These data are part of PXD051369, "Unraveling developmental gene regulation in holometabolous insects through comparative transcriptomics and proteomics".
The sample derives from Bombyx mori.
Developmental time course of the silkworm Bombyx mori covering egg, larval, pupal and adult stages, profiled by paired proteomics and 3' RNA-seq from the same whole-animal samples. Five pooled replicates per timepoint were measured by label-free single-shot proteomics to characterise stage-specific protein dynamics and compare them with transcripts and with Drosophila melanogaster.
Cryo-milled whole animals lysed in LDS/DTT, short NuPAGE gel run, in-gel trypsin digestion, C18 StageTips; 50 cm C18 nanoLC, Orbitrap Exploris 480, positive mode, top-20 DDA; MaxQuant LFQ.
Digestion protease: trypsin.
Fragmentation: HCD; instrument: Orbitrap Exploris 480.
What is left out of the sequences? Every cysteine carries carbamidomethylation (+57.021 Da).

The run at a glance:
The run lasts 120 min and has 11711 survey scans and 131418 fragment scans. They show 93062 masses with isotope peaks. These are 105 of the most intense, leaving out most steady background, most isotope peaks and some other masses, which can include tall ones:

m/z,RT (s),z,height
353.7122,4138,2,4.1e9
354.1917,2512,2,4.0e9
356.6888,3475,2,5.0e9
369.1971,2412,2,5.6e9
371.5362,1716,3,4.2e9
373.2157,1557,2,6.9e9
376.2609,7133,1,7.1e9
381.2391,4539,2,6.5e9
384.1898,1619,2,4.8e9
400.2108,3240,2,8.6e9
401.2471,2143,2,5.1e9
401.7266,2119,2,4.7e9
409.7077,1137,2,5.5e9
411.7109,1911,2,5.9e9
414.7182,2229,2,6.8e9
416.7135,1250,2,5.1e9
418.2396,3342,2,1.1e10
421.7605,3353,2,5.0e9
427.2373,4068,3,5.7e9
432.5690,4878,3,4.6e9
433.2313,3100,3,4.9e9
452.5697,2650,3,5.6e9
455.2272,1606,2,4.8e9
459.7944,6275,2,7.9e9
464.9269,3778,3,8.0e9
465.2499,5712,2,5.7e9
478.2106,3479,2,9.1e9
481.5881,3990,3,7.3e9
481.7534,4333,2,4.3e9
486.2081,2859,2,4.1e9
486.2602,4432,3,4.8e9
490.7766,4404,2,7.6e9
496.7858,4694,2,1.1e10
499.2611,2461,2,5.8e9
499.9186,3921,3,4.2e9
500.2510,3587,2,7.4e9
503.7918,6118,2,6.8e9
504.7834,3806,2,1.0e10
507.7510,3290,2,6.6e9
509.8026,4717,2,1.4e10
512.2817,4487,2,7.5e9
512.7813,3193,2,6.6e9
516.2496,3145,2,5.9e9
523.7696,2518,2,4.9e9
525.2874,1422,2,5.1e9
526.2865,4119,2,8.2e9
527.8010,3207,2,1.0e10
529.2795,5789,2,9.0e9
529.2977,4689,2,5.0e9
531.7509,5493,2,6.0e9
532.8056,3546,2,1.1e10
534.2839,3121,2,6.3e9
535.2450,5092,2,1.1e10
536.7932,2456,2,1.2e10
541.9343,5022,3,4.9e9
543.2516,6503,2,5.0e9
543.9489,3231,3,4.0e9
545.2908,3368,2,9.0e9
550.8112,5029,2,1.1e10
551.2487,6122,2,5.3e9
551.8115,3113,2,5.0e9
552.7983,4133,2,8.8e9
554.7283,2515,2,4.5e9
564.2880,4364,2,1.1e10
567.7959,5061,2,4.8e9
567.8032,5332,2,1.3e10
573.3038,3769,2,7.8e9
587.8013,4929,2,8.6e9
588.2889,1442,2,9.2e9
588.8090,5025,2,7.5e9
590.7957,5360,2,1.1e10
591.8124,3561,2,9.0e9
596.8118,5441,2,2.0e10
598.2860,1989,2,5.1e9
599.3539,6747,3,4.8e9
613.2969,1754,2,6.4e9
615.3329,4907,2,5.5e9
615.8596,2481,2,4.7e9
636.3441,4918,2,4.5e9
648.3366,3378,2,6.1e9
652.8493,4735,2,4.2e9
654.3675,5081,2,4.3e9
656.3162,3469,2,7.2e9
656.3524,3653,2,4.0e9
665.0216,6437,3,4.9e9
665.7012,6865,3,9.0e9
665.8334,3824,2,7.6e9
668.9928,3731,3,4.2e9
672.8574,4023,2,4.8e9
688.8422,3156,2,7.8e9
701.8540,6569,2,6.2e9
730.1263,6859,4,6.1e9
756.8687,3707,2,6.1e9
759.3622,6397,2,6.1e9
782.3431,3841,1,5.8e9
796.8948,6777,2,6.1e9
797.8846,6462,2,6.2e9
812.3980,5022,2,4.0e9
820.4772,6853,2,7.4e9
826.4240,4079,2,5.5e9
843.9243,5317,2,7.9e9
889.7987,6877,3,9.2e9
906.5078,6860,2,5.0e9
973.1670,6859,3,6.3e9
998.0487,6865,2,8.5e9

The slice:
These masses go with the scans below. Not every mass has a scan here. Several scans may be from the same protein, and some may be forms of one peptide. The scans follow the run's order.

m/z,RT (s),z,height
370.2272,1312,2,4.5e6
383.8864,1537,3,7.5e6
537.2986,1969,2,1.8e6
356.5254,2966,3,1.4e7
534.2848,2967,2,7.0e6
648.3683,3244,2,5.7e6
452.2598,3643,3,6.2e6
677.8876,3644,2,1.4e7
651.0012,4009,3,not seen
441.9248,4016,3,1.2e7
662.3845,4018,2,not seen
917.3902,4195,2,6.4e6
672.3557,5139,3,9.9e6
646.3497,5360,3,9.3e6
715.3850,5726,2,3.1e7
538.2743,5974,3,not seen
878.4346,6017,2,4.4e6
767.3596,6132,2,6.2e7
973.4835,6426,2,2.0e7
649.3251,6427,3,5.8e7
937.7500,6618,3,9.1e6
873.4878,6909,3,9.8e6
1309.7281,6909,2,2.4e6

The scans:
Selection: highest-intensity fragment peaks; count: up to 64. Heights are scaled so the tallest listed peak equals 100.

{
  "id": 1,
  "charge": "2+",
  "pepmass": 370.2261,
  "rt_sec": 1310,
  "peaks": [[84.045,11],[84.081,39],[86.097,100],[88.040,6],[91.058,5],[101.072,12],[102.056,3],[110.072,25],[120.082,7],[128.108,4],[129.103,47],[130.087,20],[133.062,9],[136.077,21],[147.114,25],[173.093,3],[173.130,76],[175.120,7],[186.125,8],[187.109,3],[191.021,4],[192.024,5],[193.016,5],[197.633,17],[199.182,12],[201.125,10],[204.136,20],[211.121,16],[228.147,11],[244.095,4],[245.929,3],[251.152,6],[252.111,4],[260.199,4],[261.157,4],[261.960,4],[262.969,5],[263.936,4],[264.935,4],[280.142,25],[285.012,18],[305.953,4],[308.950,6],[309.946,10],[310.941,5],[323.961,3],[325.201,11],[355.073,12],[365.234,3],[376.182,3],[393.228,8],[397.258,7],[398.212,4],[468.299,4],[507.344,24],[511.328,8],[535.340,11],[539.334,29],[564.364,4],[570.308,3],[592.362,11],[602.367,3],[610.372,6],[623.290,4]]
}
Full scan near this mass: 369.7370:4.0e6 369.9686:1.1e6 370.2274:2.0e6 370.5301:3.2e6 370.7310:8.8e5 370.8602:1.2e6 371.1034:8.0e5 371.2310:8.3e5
Match: TVAAHLK (90%)
From: Ribosomal protein S19 (RpS19, Q5UAM3)
Marked peaks: 84.08 (K-NH3 immonium), 86.10 (L/I immonium), 110.07 (H immonium), 129.10 (y(1)-H2O), 130.09 (y(1)-NH3), 147.11 (y(1)), 173.13 (a(2)), 201.13 (b(2)), 260.20 (y(2)), 280.14 (AAH internal), 393.23 (AAHL internal), 397.26 (y(3)), 468.30 (y(4)), 539.33 (y(5))

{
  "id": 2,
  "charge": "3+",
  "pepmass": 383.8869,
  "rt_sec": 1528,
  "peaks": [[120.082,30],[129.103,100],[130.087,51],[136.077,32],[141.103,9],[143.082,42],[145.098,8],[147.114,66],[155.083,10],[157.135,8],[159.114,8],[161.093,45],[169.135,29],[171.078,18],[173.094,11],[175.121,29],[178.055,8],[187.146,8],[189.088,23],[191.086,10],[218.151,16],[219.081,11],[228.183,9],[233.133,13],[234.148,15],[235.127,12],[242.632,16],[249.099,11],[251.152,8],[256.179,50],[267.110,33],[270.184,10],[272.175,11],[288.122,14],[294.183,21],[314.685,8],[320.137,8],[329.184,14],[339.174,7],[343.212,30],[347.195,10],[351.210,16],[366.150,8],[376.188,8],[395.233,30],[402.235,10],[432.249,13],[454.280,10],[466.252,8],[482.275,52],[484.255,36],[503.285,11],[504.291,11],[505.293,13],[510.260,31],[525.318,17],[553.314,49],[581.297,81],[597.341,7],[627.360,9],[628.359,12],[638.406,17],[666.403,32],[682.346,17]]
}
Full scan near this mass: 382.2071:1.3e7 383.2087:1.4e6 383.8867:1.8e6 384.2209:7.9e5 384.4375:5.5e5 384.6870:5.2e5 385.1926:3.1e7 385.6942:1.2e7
Match: RVPEAIHEAK (99%)
From: Glyoxylate reductase/hydroxypyruvate reductase (733128, Q1HPN4)
Marked peaks: 120.08 (b(2)-NH3^2), 129.10 (y(1)-H2O), 130.09 (y(1)-NH3), 147.11 (y(1)), 218.15 (y(2)), 228.18 (a(2)), 242.63 (y(4)^2), 256.18 (b(2)), 329.18 (y(3)-H2O), 347.20 (y(3)), 402.24 (b(7)^2), 454.28 (a(4)), 482.28 (b(4)), 484.26 (y(4)), 525.32 (a(5)), 553.31 (b(5)), 597.34 (y(5)), 638.41 (a(6)), 666.40 (b(6))

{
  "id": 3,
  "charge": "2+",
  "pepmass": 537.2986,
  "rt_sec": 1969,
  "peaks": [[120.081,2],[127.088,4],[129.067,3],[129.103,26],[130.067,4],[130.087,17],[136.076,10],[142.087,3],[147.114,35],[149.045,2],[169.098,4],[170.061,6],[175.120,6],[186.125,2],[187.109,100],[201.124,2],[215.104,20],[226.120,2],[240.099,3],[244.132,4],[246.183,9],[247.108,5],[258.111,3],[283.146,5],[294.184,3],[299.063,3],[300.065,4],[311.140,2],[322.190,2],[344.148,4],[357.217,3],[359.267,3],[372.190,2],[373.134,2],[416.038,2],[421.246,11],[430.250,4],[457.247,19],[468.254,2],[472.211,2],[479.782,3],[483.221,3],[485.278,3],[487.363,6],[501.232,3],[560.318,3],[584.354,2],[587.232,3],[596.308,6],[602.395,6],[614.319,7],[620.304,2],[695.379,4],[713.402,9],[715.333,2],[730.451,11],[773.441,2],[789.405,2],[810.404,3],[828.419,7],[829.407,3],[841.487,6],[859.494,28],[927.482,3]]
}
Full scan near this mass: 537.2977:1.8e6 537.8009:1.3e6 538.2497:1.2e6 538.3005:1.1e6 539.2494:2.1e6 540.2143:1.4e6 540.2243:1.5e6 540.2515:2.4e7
Match: DVEQDKIVK (99%)
From: Ribosomal protein S19 (RpS19, Q5UAM3)
Marked peaks: 129.10 (y(1)-H2O), 130.09 (y(1)-NH3), 147.11 (y(1)), 187.11 (a(2)), 215.10 (b(2)), 240.10 (EQ-H2O internal), 244.13 (DK internal), 246.18 (y(2)), 258.11 (EQ internal), 344.15 (b(3)), 357.22 (y(6)-NH3^2), 359.27 (y(3)), 372.19 (QDK internal), 421.25 (y(7)-H2O^2), 430.25 (y(7)^2), 472.21 (b(4)), 479.78 (y(8)^2), 485.28 (QDKI internal), 487.36 (y(4)), 501.23 (EQDK internal), 587.23 (b(5)), 602.40 (y(5)), 715.33 (b(6)), 730.45 (y(6)), 810.40 (b(7)-H2O), 828.42 (b(7)), 841.49 (y(7)-H2O), 859.49 (y(7)), 927.48 (b(8))

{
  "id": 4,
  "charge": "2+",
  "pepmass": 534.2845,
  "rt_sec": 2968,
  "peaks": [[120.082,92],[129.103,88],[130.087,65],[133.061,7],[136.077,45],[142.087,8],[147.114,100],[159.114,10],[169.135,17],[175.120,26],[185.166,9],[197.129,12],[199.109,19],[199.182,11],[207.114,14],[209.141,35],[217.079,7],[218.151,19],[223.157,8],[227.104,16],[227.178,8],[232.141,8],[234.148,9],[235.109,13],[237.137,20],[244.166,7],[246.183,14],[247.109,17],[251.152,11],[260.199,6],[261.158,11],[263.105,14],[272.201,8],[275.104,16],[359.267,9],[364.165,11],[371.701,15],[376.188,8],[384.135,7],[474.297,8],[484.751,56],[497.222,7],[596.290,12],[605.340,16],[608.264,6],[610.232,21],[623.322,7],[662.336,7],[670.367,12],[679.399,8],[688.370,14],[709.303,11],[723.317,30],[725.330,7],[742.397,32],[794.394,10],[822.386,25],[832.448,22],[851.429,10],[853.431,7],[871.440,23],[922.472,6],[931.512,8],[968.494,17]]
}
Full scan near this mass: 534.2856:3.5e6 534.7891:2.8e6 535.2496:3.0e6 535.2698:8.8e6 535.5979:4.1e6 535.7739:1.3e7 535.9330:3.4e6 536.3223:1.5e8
Match: VPEHMDLVK (99%)
From: Ribosomal protein S19 (RpS19, Q5UAM3)
Marked peaks: 129.10 (y(1)-H2O), 130.09 (y(1)-NH3), 147.11 (y(1)), 169.14 (a(2)), 197.13 (b(2)), 246.18 (y(2)), 359.27 (y(3)), 364.17 (PEH internal), 371.70 (y(6)^2), 384.14 (HMD internal), 474.30 (y(4)), 484.75 (y(8)^2), 497.22 (HMDL internal), 605.34 (y(5)), 610.23 (PEHMD internal), 709.30 (b(6)), 723.32 (PEHMDL internal), 742.40 (y(6)), 794.39 (a(7)), 822.39 (b(7)), 853.43 (y(7)-H2O), 871.44 (y(7)), 968.49 (y(8))

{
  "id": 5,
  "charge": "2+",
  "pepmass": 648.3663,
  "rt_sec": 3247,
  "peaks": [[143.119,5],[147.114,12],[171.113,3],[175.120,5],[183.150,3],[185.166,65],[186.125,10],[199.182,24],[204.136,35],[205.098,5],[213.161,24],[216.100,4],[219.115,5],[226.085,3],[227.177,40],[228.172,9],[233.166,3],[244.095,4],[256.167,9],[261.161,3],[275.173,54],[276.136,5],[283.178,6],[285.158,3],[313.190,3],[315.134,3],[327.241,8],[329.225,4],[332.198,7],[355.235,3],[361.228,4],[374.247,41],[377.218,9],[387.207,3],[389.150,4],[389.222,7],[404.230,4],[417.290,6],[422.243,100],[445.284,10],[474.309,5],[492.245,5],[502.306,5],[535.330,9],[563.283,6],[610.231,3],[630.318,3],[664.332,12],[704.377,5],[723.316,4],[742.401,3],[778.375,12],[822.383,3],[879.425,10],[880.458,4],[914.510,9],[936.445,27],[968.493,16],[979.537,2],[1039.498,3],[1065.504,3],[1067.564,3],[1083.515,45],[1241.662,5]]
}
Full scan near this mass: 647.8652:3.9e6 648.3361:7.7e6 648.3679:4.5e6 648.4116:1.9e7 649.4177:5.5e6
Match: unassigned

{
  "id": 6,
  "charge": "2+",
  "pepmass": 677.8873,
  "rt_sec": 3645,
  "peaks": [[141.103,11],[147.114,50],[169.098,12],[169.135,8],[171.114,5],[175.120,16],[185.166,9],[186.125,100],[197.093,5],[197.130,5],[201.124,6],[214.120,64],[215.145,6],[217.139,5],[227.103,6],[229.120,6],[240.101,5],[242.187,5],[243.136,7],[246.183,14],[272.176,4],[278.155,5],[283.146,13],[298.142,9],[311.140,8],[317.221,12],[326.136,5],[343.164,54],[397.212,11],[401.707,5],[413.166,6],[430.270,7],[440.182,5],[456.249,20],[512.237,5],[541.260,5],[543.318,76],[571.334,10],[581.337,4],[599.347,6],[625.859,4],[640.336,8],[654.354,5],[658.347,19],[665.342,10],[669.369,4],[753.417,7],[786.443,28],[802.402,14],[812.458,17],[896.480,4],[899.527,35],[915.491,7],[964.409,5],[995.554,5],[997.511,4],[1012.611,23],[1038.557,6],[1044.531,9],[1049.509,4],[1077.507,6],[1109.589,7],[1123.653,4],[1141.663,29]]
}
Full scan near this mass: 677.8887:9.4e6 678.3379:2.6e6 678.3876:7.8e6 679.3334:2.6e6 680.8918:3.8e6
Match: NVEILKDPEAVK (99%)
From: Exportin-1 (A0A8R1WJ60)
Marked peaks: 147.11 (y(1)), 171.11 (AV internal), 186.13 (a(2)), 197.09 (b(2)-NH3), 201.12 (VE-CO internal), 214.12 (b(2)), 227.10 (PE internal), 229.12 (VE internal), 242.19 (LK internal), 243.14 (EI internal), 246.18 (y(2)), 298.14 (PEA internal), 317.22 (y(3)), 326.14 (b(3)-NH3), 343.16 (b(3)), 397.21 (PEAV internal), 456.25 (b(4)), 543.32 (y(5)), 571.33 (y(10)^2), 640.34 (y(6)-H2O), 658.35 (y(6)), 669.37 (precursor-NH3^2), 786.44 (y(7)), 812.46 (b(7)), 899.53 (y(8)), 1012.61 (y(9)), 1038.56 (b(9)), 1109.59 (b(10)), 1123.65 (y(10)-H2O), 1141.66 (y(10))
Likely interfering peptide: YFEIHNNVYR (2+, m/z 677.83): 175.12 (y(1)), 311.14 (b(2)), 440.18 (b(3)), 665.34 (y(5)), 802.40 (y(6)), 915.49 (y(7)), 1044.53 (y(8))

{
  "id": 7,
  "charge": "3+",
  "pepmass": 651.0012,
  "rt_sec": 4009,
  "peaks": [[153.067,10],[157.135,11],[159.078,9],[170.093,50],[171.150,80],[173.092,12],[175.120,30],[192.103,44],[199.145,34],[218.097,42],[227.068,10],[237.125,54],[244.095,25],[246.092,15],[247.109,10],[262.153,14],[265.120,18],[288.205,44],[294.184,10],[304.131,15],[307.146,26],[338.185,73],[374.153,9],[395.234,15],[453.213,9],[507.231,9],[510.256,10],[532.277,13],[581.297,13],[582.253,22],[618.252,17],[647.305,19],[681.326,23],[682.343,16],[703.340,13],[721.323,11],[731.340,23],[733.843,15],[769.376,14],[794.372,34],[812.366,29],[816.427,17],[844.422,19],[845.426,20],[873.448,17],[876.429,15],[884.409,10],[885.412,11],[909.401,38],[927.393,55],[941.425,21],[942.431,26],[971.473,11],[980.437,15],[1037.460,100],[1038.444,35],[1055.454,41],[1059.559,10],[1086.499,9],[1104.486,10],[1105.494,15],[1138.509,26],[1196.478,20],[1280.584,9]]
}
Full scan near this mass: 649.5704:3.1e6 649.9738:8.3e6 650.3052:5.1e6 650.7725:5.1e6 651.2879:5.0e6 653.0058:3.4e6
Match: VVATISVGHDHIDVAECK with an M+1 precursor (90%)
From: Glyoxylate reductase/hydroxypyruvate reductase (733128, Q1HPN4)
Marked peaks: 171.15 (a(2)), 199.15 (b(2)), 307.15 (y(2)), 507.23 (y(4)), 681.33 (y(12)-H2O^2), 721.32 (y(6)), 733.84 (y(13)^2), 876.43 (y(16)^2), 971.47 (y(8)), 1086.50 (y(9)), 1280.58 (y(11))

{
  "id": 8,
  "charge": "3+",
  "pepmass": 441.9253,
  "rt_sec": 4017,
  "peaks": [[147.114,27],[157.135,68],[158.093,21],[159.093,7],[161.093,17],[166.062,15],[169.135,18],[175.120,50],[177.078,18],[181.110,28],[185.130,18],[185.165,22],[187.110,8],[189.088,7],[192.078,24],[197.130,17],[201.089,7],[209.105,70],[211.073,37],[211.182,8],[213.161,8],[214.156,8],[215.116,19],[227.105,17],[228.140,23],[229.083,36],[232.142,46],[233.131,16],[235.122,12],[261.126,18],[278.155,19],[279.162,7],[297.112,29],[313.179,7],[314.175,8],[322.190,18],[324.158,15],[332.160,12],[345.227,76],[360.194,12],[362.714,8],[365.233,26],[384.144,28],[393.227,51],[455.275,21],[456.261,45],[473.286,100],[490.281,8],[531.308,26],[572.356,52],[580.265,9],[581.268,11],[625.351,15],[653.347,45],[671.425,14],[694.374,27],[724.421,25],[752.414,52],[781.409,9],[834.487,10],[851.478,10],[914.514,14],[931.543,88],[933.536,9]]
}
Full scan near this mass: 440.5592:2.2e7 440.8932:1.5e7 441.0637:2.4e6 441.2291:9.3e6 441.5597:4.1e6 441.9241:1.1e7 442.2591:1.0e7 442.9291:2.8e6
Match: ALAHPYVVQLGR (99%)
From: Exportin-1 (A0A8R1WJ60)
Marked peaks: 157.14 (a(2)), 158.09 (y(1)-NH3), 175.12 (y(1)), 181.11 (AH-CO internal), 185.13 (b(2)), 209.11 (AH internal), 215.12 (y(2)-NH3), 232.14 (y(2)), 233.13 (PY-CO internal), 235.12 (HP internal), 261.13 (PY internal), 322.19 (LAH internal), 345.23 (y(3)), 360.19 (PYV internal), 365.23 (a(4)), 393.23 (b(4)), 455.28 (y(4)-H2O), 456.26 (y(4)-NH3), 473.29 (y(4)), 490.28 (b(5)), 572.36 (y(5)), 625.35 (a(6)), 653.35 (b(6)), 671.43 (y(6)), 724.42 (a(7)), 752.41 (b(7)), 834.49 (y(7)), 851.48 (b(8)), 914.51 (y(8)-NH3), 931.54 (y(8))

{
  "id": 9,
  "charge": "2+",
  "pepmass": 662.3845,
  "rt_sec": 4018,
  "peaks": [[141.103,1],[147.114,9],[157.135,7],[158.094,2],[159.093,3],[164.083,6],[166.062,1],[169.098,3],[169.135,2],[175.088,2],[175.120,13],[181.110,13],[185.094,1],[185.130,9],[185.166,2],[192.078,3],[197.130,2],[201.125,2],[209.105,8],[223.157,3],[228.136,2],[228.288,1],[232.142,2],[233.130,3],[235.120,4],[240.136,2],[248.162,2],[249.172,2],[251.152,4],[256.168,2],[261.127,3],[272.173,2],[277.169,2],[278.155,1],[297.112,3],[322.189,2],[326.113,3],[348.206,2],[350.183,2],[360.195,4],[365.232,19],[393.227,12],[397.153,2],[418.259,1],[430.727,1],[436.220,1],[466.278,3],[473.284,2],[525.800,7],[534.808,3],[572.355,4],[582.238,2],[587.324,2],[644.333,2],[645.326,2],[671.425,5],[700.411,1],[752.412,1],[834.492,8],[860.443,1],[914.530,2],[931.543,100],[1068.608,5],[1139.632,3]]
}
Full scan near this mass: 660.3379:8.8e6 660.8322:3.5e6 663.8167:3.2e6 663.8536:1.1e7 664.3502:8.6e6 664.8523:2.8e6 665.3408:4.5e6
The same neutral mass as scan 8, in a different charge state and at about the same time. Shared peaks include scan 8's b(7), y(1), y(2), y(4), y(5), y(6), y(7) and y(8).
Match: ALAHPYVVQLGR (99%)
From: Exportin-1 (A0A8R1WJ60)
Marked peaks: 157.14 (a(2)), 158.09 (y(1)-NH3), 175.12 (y(1)), 181.11 (AH-CO internal), 185.13 (b(2)), 209.11 (AH internal), 228.14 (VQ internal), 232.14 (y(2)), 233.13 (PY-CO internal), 235.12 (HP internal), 256.17 (b(3)), 261.13 (PY internal), 322.19 (LAH internal), 360.20 (PYV internal), 365.23 (a(4)), 393.23 (b(4)), 466.28 (y(8)^2), 473.28 (y(4)), 534.81 (y(9)^2), 572.36 (y(5)), 587.32 (PYVVQ internal), 671.43 (y(6)), 700.41 (PYVVQL internal), 752.41 (b(7)), 834.49 (y(7)), 931.54 (y(8)), 1068.61 (y(9)), 1139.63 (y(10))

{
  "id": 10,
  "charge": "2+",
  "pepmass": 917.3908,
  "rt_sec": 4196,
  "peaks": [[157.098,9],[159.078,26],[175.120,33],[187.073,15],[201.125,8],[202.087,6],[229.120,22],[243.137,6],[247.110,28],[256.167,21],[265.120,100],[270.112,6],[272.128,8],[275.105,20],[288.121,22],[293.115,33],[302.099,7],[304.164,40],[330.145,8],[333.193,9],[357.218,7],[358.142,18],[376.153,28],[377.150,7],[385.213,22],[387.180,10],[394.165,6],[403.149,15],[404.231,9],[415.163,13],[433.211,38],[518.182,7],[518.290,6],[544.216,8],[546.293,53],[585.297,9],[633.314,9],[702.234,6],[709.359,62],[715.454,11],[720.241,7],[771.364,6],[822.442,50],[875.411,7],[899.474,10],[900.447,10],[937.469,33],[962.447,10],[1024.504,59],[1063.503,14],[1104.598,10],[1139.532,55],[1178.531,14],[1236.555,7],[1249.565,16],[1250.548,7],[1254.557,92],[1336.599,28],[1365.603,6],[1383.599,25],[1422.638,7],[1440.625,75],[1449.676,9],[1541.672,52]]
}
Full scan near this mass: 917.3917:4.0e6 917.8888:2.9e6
Match: EYTGEDDSDLYLEER (99%)
From: Exportin-1 (A0A8R1WJ60)
Marked peaks: 159.08 (TG internal), 175.12 (y(1)), 187.07 (GE internal), 201.13 (DL-CO internal), 229.12 (DL internal), 243.14 (LE internal), 265.12 (a(2)), 270.11 (TGE-H2O internal), 275.11 (b(2)-H2O), 288.12 (TGE internal), 293.12 (b(2)), 302.10 (GED internal), 304.16 (y(2)), 376.15 (b(3)-H2O), 394.17 (b(3)), 403.15 (TGED internal), 433.21 (y(3)), 546.29 (y(4)), 709.36 (y(5)), 822.44 (y(6)), 937.47 (y(7)), 1024.50 (y(8)), 1139.53 (y(9)), 1236.56 (y(10)-H2O), 1254.56 (y(10)), 1365.60 (y(11)-H2O), 1383.60 (y(11)), 1440.63 (y(12)), 1541.67 (y(13))

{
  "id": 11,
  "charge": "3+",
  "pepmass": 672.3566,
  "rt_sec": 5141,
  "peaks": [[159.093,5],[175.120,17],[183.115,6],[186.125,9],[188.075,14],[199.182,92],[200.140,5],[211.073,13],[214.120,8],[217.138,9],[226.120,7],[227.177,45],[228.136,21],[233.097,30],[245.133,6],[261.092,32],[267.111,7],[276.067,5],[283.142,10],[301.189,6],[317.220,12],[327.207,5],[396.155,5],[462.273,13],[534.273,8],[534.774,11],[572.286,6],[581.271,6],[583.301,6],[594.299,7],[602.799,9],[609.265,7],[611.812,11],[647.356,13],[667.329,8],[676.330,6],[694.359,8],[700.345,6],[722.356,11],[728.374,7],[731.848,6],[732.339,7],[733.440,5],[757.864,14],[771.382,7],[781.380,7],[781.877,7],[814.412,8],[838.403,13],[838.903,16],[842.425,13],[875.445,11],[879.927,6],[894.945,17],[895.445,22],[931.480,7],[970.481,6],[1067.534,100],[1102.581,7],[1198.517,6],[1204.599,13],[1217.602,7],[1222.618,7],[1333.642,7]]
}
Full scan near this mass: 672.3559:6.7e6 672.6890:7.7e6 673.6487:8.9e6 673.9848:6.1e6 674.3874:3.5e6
Match: LLLNVEEHPQAAQSFYR (99%)
From: Exportin-1 (A0A8R1WJ60)
Marked peaks: 175.12 (y(1)), 186.13 (NV-CO internal), 199.18 (a(2)), 200.14 (LN-CO internal), 214.12 (NV internal), 226.12 (PQ internal), 227.18 (b(2)), 228.14 (LN internal), 267.11 (EH internal), 327.21 (LNV internal), 396.16 (EEH internal), 534.27 (y(9)^2), 572.29 (y(4)), 602.80 (y(10)^2), 667.33 (y(11)^2), 700.35 (y(5)), 731.85 (y(12)^2), 771.38 (y(6)), 781.38 (y(13)^2), 781.88 (y(13)^2 isotope), 838.40 (y(14)^2), 838.90 (y(14)^2 isotope), 842.43 (y(7)), 894.95 (y(15)^2), 895.45 (y(15)^2 isotope), 970.48 (y(8)), 1067.53 (y(9)), 1204.60 (y(10)), 1333.64 (y(11))

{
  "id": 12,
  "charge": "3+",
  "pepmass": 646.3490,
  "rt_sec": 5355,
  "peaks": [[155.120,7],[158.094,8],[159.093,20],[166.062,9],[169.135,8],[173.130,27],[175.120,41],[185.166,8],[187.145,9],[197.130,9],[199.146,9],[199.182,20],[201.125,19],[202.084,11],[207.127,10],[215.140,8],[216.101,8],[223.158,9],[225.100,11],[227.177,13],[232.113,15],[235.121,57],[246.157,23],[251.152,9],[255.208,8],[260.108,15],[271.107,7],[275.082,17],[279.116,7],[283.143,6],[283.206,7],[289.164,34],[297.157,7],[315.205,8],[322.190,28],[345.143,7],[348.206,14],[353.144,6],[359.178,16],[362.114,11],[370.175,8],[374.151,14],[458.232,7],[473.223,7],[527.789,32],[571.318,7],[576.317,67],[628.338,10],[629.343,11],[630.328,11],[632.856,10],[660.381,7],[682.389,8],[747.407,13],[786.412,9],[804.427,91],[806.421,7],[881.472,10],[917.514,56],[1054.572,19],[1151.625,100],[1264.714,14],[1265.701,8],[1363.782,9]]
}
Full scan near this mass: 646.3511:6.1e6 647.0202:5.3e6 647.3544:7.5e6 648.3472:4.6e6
Match: LSNCVVLPHIGSATIEAR (99%)
From: Glyoxylate reductase/hydroxypyruvate reductase (733128, Q1HPN4)
Marked peaks: 158.09 (y(1)-NH3), 173.13 (a(2)), 175.12 (y(1)), 187.15 (TI-CO internal), 197.13 (TI-H2O internal), 199.15 (VV internal), 201.13 (b(2)), 202.08 (SN internal), 207.13 (PH-CO internal), 215.14 (TI internal), 216.10 (GSA internal), 223.16 (HI-CO internal), 232.11 (CV-CO internal), 235.12 (PH internal), 246.16 (y(2)), 251.15 (HI internal), 260.11 (CV internal), 275.08 (NC internal), 297.16 (b(3)-H2O), 348.21 (LPH internal), 359.18 (CVV internal), 362.11 (SNC internal), 374.15 (NCV internal), 473.22 (NCVV internal), 527.79 (y(10)^2), 571.32 (y(5)-H2O), 576.32 (y(11)^2), 632.86 (y(12)^2), 682.39 (y(13)^2), 747.41 (y(7)), 804.43 (y(8)), 917.51 (y(9)), 1054.57 (y(10)), 1151.63 (y(11)), 1264.71 (y(12)), 1363.78 (y(13))

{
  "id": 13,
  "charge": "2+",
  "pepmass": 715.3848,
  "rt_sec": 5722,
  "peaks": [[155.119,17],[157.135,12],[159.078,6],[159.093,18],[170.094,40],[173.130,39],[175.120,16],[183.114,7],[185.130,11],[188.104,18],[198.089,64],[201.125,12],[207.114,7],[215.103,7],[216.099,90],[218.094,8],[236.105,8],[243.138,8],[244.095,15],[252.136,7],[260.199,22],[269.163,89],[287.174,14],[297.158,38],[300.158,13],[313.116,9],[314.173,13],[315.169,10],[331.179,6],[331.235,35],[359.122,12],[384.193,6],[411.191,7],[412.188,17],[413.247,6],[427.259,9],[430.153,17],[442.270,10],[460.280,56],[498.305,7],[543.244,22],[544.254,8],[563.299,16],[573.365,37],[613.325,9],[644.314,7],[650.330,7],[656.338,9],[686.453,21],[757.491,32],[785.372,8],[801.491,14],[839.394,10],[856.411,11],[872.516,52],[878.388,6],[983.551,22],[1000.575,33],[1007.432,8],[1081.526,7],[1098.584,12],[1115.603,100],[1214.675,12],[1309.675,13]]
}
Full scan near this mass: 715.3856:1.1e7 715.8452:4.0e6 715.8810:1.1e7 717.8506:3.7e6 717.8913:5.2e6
Match: GGTVDQDALIEALK (99%)
From: Glyoxylate reductase/hydroxypyruvate reductase (733128, Q1HPN4)
Marked peaks: 157.14 (AL-CO internal), 159.08 (GT internal), 173.13 (TV-CO internal), 183.11 (TV-H2O internal), 185.13 (AL internal), 188.10 (a(3)), 198.09 (b(3)-H2O), 201.13 (TV internal), 215.10 (VD internal), 216.10 (b(3)), 243.14 (IE internal), 244.10 (DQ internal), 260.20 (y(2)), 287.17 (a(4)), 297.16 (b(4)-H2O), 300.16 (DAL internal), 314.17 (IEA internal), 315.17 (b(4)), 331.24 (y(3)), 359.12 (DQD internal), 412.19 (b(5)-H2O), 427.26 (ALIE internal), 442.27 (y(4)-H2O), 460.28 (y(4)), 573.37 (y(5)), 686.45 (y(6)), 757.49 (y(7)), 839.39 (b(9)-H2O), 872.52 (y(8)), 983.55 (y(9)-NH3), 1000.58 (y(9)), 1081.53 (b(11)-H2O), 1098.58 (y(10)-NH3), 1115.60 (y(10)), 1214.68 (y(11))

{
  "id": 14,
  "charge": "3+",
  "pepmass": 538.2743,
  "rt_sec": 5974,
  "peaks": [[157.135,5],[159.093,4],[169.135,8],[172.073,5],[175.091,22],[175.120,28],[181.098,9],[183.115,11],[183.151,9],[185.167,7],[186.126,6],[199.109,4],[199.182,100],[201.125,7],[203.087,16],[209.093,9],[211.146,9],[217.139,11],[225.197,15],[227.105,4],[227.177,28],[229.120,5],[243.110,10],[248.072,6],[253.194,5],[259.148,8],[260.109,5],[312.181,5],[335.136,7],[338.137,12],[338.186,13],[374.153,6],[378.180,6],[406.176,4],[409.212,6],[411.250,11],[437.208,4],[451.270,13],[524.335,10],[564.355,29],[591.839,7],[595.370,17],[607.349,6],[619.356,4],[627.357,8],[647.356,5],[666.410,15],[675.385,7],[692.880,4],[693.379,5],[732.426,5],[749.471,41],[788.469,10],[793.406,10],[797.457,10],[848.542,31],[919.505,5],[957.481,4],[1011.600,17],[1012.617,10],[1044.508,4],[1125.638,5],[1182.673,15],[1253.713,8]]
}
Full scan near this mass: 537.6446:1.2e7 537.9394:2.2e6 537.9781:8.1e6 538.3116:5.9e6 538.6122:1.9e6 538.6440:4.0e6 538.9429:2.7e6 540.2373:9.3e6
Match: EPEVLSCMAAIVHR with an M+1 precursor (99%)
From: Exportin-1 (A0A8R1WJ60)
Marked peaks: 175.12 (y(1)), 199.11 (a(2)), 209.09 (b(2)-H2O), 227.11 (b(2)), 312.18 (y(2)), 338.14 (b(3)-H2O), 411.25 (y(3)), 437.21 (b(4)-H2O), 524.34 (y(4)), 595.37 (y(5)), 666.41 (y(6)), 797.46 (y(7)), 957.48 (y(8)), 1044.51 (y(9))

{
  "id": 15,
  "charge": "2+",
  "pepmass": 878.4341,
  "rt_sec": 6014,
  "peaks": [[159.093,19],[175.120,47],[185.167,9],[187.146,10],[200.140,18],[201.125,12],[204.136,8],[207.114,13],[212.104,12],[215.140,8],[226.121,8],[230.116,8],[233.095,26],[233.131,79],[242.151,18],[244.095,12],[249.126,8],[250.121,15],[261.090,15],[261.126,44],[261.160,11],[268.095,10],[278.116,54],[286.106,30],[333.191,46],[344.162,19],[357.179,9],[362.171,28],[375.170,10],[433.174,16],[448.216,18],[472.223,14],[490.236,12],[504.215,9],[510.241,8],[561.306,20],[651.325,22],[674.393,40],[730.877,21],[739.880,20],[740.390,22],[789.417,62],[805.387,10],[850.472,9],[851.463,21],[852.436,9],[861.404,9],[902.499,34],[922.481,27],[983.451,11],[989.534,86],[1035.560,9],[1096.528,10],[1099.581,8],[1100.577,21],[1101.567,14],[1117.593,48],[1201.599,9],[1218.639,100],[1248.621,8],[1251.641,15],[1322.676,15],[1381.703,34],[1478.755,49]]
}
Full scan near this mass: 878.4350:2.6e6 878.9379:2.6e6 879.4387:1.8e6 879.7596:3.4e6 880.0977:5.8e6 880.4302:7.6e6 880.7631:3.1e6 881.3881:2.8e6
Match: YNPYTQSIDILDSAR (99%)
From: phenylalanine 4-monooxygenase (101742825, A0A8R1WLS8)
Marked peaks: 175.12 (y(1)), 201.13 (SI internal), 212.10 (NP internal), 230.12 (TQ internal), 233.13 (PY-CO internal), 250.12 (a(2)), 261.09 (b(2)-NH3), 261.13 (PY internal), 278.12 (b(2)), 333.19 (y(3)), 344.16 (PYT-H2O internal), 362.17 (PYT internal), 375.17 (b(3)), 448.22 (y(4)), 490.24 (PYTQ internal), 561.31 (y(5)), 674.39 (y(6)), 730.88 (y(13)-H2O^2), 739.88 (y(13)^2), 789.42 (y(7)), 902.50 (y(8)), 989.53 (y(9)), 1099.58 (y(10)-H2O), 1100.58 (y(10)-NH3), 1117.59 (y(10)), 1201.60 (y(11)-NH3), 1218.64 (y(11)), 1381.70 (y(12)), 1478.76 (y(13))

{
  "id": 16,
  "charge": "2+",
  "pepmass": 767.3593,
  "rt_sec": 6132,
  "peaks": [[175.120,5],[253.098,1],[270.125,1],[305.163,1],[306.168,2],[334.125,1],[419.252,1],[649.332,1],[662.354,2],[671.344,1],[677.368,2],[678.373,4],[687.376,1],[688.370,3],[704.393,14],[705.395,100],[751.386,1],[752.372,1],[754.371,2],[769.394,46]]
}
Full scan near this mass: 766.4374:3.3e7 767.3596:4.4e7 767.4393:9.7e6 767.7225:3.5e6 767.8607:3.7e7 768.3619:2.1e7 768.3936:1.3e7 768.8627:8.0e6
Match: unknown

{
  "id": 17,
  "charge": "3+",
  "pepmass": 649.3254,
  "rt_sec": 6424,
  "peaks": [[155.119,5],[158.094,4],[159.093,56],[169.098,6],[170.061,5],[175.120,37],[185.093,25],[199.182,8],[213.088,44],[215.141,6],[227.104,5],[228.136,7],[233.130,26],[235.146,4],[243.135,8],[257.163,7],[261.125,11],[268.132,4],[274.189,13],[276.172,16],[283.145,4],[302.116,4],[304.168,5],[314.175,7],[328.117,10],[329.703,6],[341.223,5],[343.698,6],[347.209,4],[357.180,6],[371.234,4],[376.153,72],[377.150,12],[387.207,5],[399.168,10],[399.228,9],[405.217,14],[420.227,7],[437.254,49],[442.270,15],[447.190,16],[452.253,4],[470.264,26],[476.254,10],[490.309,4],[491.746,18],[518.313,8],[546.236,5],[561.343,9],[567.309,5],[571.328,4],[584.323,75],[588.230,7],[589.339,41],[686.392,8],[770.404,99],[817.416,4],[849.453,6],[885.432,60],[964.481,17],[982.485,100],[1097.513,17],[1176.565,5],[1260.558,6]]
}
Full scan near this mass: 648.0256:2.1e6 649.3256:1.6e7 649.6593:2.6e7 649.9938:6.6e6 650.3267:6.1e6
Match: FKELAPYDPDWFYVR (99%)
From: Ribosomal protein S19 (RpS19, Q5UAM3)
Marked peaks: 158.09 (y(1)-NH3), 159.09 (W immonium), 169.10 (AP internal), 175.12 (y(1)), 185.09 (DP-CO internal), 213.09 (DP internal), 215.14 (EL-CO internal), 233.13 (PY-CO internal), 243.14 (EL internal), 257.16 (y(2)-NH3), 261.13 (PY internal), 274.19 (y(2)), 276.17 (b(2)), 302.12 (DW internal), 314.18 (ELA internal), 328.12 (DPD internal), 343.70 (b(6)^2), 371.23 (KEL internal), 376.15 (PYD internal), 387.21 (b(3)-H2O), 399.17 (PDW internal), 405.22 (b(3)), 420.23 (y(3)-NH3), 437.25 (y(3)), 442.27 (KELA internal), 447.19 (APYD internal), 491.75 (y(7)^2), 546.24 (PDWF internal), 561.34 (a(5)), 571.33 (b(5)-H2O), 584.32 (y(4)), 588.23 (PYDPD internal), 589.34 (b(5)), 686.39 (b(6)), 770.40 (y(5)), 849.45 (b(7)), 885.43 (y(6)), 964.48 (b(8)), 982.49 (y(7)), 1097.51 (y(8)), 1176.57 (b(10))

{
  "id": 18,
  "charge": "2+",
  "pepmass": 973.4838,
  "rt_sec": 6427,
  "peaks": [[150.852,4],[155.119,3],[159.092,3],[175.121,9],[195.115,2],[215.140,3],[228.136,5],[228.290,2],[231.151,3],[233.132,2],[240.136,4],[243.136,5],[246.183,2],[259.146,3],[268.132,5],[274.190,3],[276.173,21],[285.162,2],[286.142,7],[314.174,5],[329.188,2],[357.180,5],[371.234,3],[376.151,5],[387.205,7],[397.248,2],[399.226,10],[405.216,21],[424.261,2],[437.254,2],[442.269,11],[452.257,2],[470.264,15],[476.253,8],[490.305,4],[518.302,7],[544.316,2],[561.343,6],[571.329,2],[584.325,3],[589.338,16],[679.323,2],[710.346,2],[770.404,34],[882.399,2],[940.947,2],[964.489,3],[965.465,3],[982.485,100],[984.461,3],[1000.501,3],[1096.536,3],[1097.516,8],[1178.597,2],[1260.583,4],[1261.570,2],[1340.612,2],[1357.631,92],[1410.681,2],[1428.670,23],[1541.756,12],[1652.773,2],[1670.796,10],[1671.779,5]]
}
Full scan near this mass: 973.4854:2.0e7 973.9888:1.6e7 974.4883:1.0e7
The same neutral mass as scan 17, in a different charge state and at about the same time. The peaks in common include scan 17's b(8), y(1), y(2), y(3), y(4), y(5), y(7) and y(8).
Match: FKELAPYDPDWFYVR (99%)
From: Ribosomal protein S19 (RpS19, Q5UAM3)
Marked peaks: 159.09 (W immonium), 175.12 (y(1)), 215.14 (EL-CO internal), 243.14 (EL internal), 259.15 (b(2)-NH3), 274.19 (y(2)), 276.17 (b(2)), 314.17 (ELA internal), 371.23 (KEL internal), 376.15 (PYD internal), 387.21 (b(3)-H2O), 405.22 (b(3)), 437.25 (y(3)), 442.27 (KELA internal), 490.31 (a(4)), 518.30 (b(4)), 561.34 (a(5)), 571.33 (b(5)-H2O), 584.33 (y(4)), 589.34 (b(5)), 679.32 (y(10)^2), 770.40 (y(5)), 964.49 (b(8)), 965.47 (y(7)-NH3), 982.49 (y(7)), 1097.52 (y(8)), 1260.58 (y(9)), 1340.61 (y(10)-NH3), 1357.63 (y(10)), 1428.67 (y(11)), 1541.76 (y(12)), 1670.80 (y(13))

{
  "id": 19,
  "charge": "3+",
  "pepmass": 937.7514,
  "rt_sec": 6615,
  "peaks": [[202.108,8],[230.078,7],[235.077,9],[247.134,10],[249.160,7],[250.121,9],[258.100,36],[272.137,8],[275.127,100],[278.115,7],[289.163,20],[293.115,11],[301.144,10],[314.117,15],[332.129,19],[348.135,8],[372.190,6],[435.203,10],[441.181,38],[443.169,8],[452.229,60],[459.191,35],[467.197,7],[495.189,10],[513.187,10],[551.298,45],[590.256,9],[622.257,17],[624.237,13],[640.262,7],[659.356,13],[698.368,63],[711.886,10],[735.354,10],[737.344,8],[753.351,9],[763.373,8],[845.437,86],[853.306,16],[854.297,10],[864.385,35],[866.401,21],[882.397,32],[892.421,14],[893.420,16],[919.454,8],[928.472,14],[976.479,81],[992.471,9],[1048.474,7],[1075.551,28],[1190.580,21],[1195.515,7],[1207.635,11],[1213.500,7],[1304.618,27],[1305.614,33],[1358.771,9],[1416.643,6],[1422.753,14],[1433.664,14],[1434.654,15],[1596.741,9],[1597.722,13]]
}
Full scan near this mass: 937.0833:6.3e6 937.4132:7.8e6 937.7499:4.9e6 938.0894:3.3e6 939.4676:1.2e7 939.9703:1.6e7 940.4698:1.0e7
Match: unknown

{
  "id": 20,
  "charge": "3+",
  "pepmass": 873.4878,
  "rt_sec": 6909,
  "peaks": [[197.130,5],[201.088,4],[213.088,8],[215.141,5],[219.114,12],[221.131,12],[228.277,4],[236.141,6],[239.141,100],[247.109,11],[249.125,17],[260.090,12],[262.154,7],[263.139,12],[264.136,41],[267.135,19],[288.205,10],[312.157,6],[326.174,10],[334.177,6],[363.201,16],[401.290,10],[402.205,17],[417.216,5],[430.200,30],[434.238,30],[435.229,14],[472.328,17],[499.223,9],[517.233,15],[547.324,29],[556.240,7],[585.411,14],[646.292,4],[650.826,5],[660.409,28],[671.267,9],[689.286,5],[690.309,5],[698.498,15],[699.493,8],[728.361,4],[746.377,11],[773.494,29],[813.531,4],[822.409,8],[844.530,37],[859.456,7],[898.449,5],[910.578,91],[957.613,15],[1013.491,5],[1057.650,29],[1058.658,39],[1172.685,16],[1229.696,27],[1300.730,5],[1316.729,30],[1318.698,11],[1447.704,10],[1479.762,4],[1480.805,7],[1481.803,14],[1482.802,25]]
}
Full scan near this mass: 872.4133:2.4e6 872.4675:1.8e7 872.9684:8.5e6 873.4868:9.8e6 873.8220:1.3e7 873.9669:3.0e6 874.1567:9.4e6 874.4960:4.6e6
Match: IGYTPDVLTDATAELTLALLLATSR (99%)
From: Glyoxylate reductase/hydroxypyruvate reductase (733128, Q1HPN4)
Marked peaks: 262.15 (y(2)), 312.16 (PDV internal), 334.18 (b(3)), 363.20 (y(3)), 417.22 (b(4)-H2O), 434.24 (y(4)), 435.23 (b(4)), 547.32 (y(5)), 660.41 (y(6)), 728.36 (b(7)-H2O), 746.38 (b(7)), 773.49 (y(7)), 844.53 (y(8)), 859.46 (b(8)), 957.61 (y(9)), 1058.66 (y(10)), 1447.70 (b(14))

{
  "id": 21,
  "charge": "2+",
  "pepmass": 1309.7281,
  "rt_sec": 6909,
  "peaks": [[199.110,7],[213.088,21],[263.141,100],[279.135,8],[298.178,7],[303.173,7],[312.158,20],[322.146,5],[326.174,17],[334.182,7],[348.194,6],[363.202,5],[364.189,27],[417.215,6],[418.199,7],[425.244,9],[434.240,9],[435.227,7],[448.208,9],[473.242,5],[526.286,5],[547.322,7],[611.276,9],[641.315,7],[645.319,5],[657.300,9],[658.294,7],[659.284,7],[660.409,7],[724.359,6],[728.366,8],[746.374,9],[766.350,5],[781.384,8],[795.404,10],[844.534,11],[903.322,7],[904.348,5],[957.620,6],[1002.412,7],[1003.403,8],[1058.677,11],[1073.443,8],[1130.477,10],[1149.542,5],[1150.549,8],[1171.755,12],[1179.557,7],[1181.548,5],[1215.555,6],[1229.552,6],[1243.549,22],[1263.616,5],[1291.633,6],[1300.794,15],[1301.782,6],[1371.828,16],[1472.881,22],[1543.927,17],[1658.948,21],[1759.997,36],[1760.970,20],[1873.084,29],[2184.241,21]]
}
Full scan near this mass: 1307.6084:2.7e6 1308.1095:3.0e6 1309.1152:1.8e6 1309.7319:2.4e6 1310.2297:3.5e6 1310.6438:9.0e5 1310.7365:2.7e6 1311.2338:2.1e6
The same neutral mass as scan 20, at another charge and at about the same time. Shared peaks include that scan's b(7), y(3), y(4), y(5), y(6), y(8), y(9) and y(10).
Match: IGYTPDVLTDATAELTLALLLATSR (99%)
From: Glyoxylate reductase/hydroxypyruvate reductase (733128, Q1HPN4)
Marked peaks: 312.16 (PDV internal), 334.18 (b(3)), 363.20 (y(3)), 417.22 (b(4)-H2O), 425.24 (PDVL internal), 434.24 (y(4)), 435.23 (b(4)), 547.32 (y(5)), 660.41 (y(6)), 728.37 (b(7)-H2O), 746.37 (b(7)), 844.53 (y(8)), 957.62 (y(9)), 1058.68 (y(10)), 1171.76 (y(11)), 1300.79 (y(12)), 1371.83 (y(13)), 1472.88 (y(14)), 1543.93 (y(15)), 1658.95 (y(16)), 1760.00 (y(17)), 1873.08 (y(18)), 2184.24 (y(21))

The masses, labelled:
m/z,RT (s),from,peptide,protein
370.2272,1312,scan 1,TVAAHLK,RpS19
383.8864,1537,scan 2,RVPEAIHEAK,Glyoxylate reductase/hydroxypyruvate reductase (Q1HPN4)
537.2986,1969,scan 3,DVEQDKIVK,RpS19
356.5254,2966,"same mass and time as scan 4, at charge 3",VPEHMDLVK,RpS19
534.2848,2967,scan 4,VPEHMDLVK,RpS19
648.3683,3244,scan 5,not assigned,-
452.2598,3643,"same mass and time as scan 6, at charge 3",NVEILKDPEAVK,Exportin-1 (A0A8R1WJ60)
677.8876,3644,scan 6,NVEILKDPEAVK,Exportin-1 (A0A8R1WJ60)
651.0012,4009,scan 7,VVATISVGHDHIDVAECK with an M+1 precursor,Glyoxylate reductase/hydroxypyruvate reductase (Q1HPN4)
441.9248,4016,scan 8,ALAHPYVVQLGR,Exportin-1 (A0A8R1WJ60)
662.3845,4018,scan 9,ALAHPYVVQLGR,Exportin-1 (A0A8R1WJ60)
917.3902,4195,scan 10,EYTGEDDSDLYLEER,Exportin-1 (A0A8R1WJ60)
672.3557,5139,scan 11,LLLNVEEHPQAAQSFYR,Exportin-1 (A0A8R1WJ60)
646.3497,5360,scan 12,LSNCVVLPHIGSATIEAR,Glyoxylate reductase/hydroxypyruvate reductase (Q1HPN4)
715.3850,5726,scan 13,GGTVDQDALIEALK,Glyoxylate reductase/hydroxypyruvate reductase (Q1HPN4)
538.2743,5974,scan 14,EPEVLSCMAAIVHR with an M+1 precursor,Exportin-1 (A0A8R1WJ60)
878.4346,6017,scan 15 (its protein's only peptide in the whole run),YNPYTQSIDILDSAR,phenylalanine 4-monooxygenase (A0A8R1WLS8) (rests on one peptide)
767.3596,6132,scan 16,not assigned,-
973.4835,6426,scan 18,FKELAPYDPDWFYVR,RpS19
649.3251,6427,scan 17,FKELAPYDPDWFYVR,RpS19
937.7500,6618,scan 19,not assigned,-
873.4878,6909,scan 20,IGYTPDVLTDATAELTLALLLATSR,Glyoxylate reductase/hydroxypyruvate reductase (Q1HPN4)
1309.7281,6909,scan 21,IGYTPDVLTDATAELTLALLLATSR,Glyoxylate reductase/hydroxypyruvate reductase (Q1HPN4)

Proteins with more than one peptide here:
- Scans 1, 3, 4, 17 and 18: 4 peptides of Ribosomal protein S19 (RpS19, Q5UAM3). These scans cover residues 8-23, 30-38 and 42-56 of its 153 residues.
- Scans 2, 7, 12, 13, 20 and 21: 5 peptides of Glyoxylate reductase/hydroxypyruvate reductase (733128, Q1HPN4). These scans cover residues 99-116, 122-156, 267-280 and 306-323 of its 348 residues.
- Scans 6, 8, 9, 10, 11 and 14: 5 peptides of Exportin-1 (A0A8R1WJ60). These scans cover residues 663-674, 689-700, 786-799, 889-905 and 1011-1025 of its 1058 residues.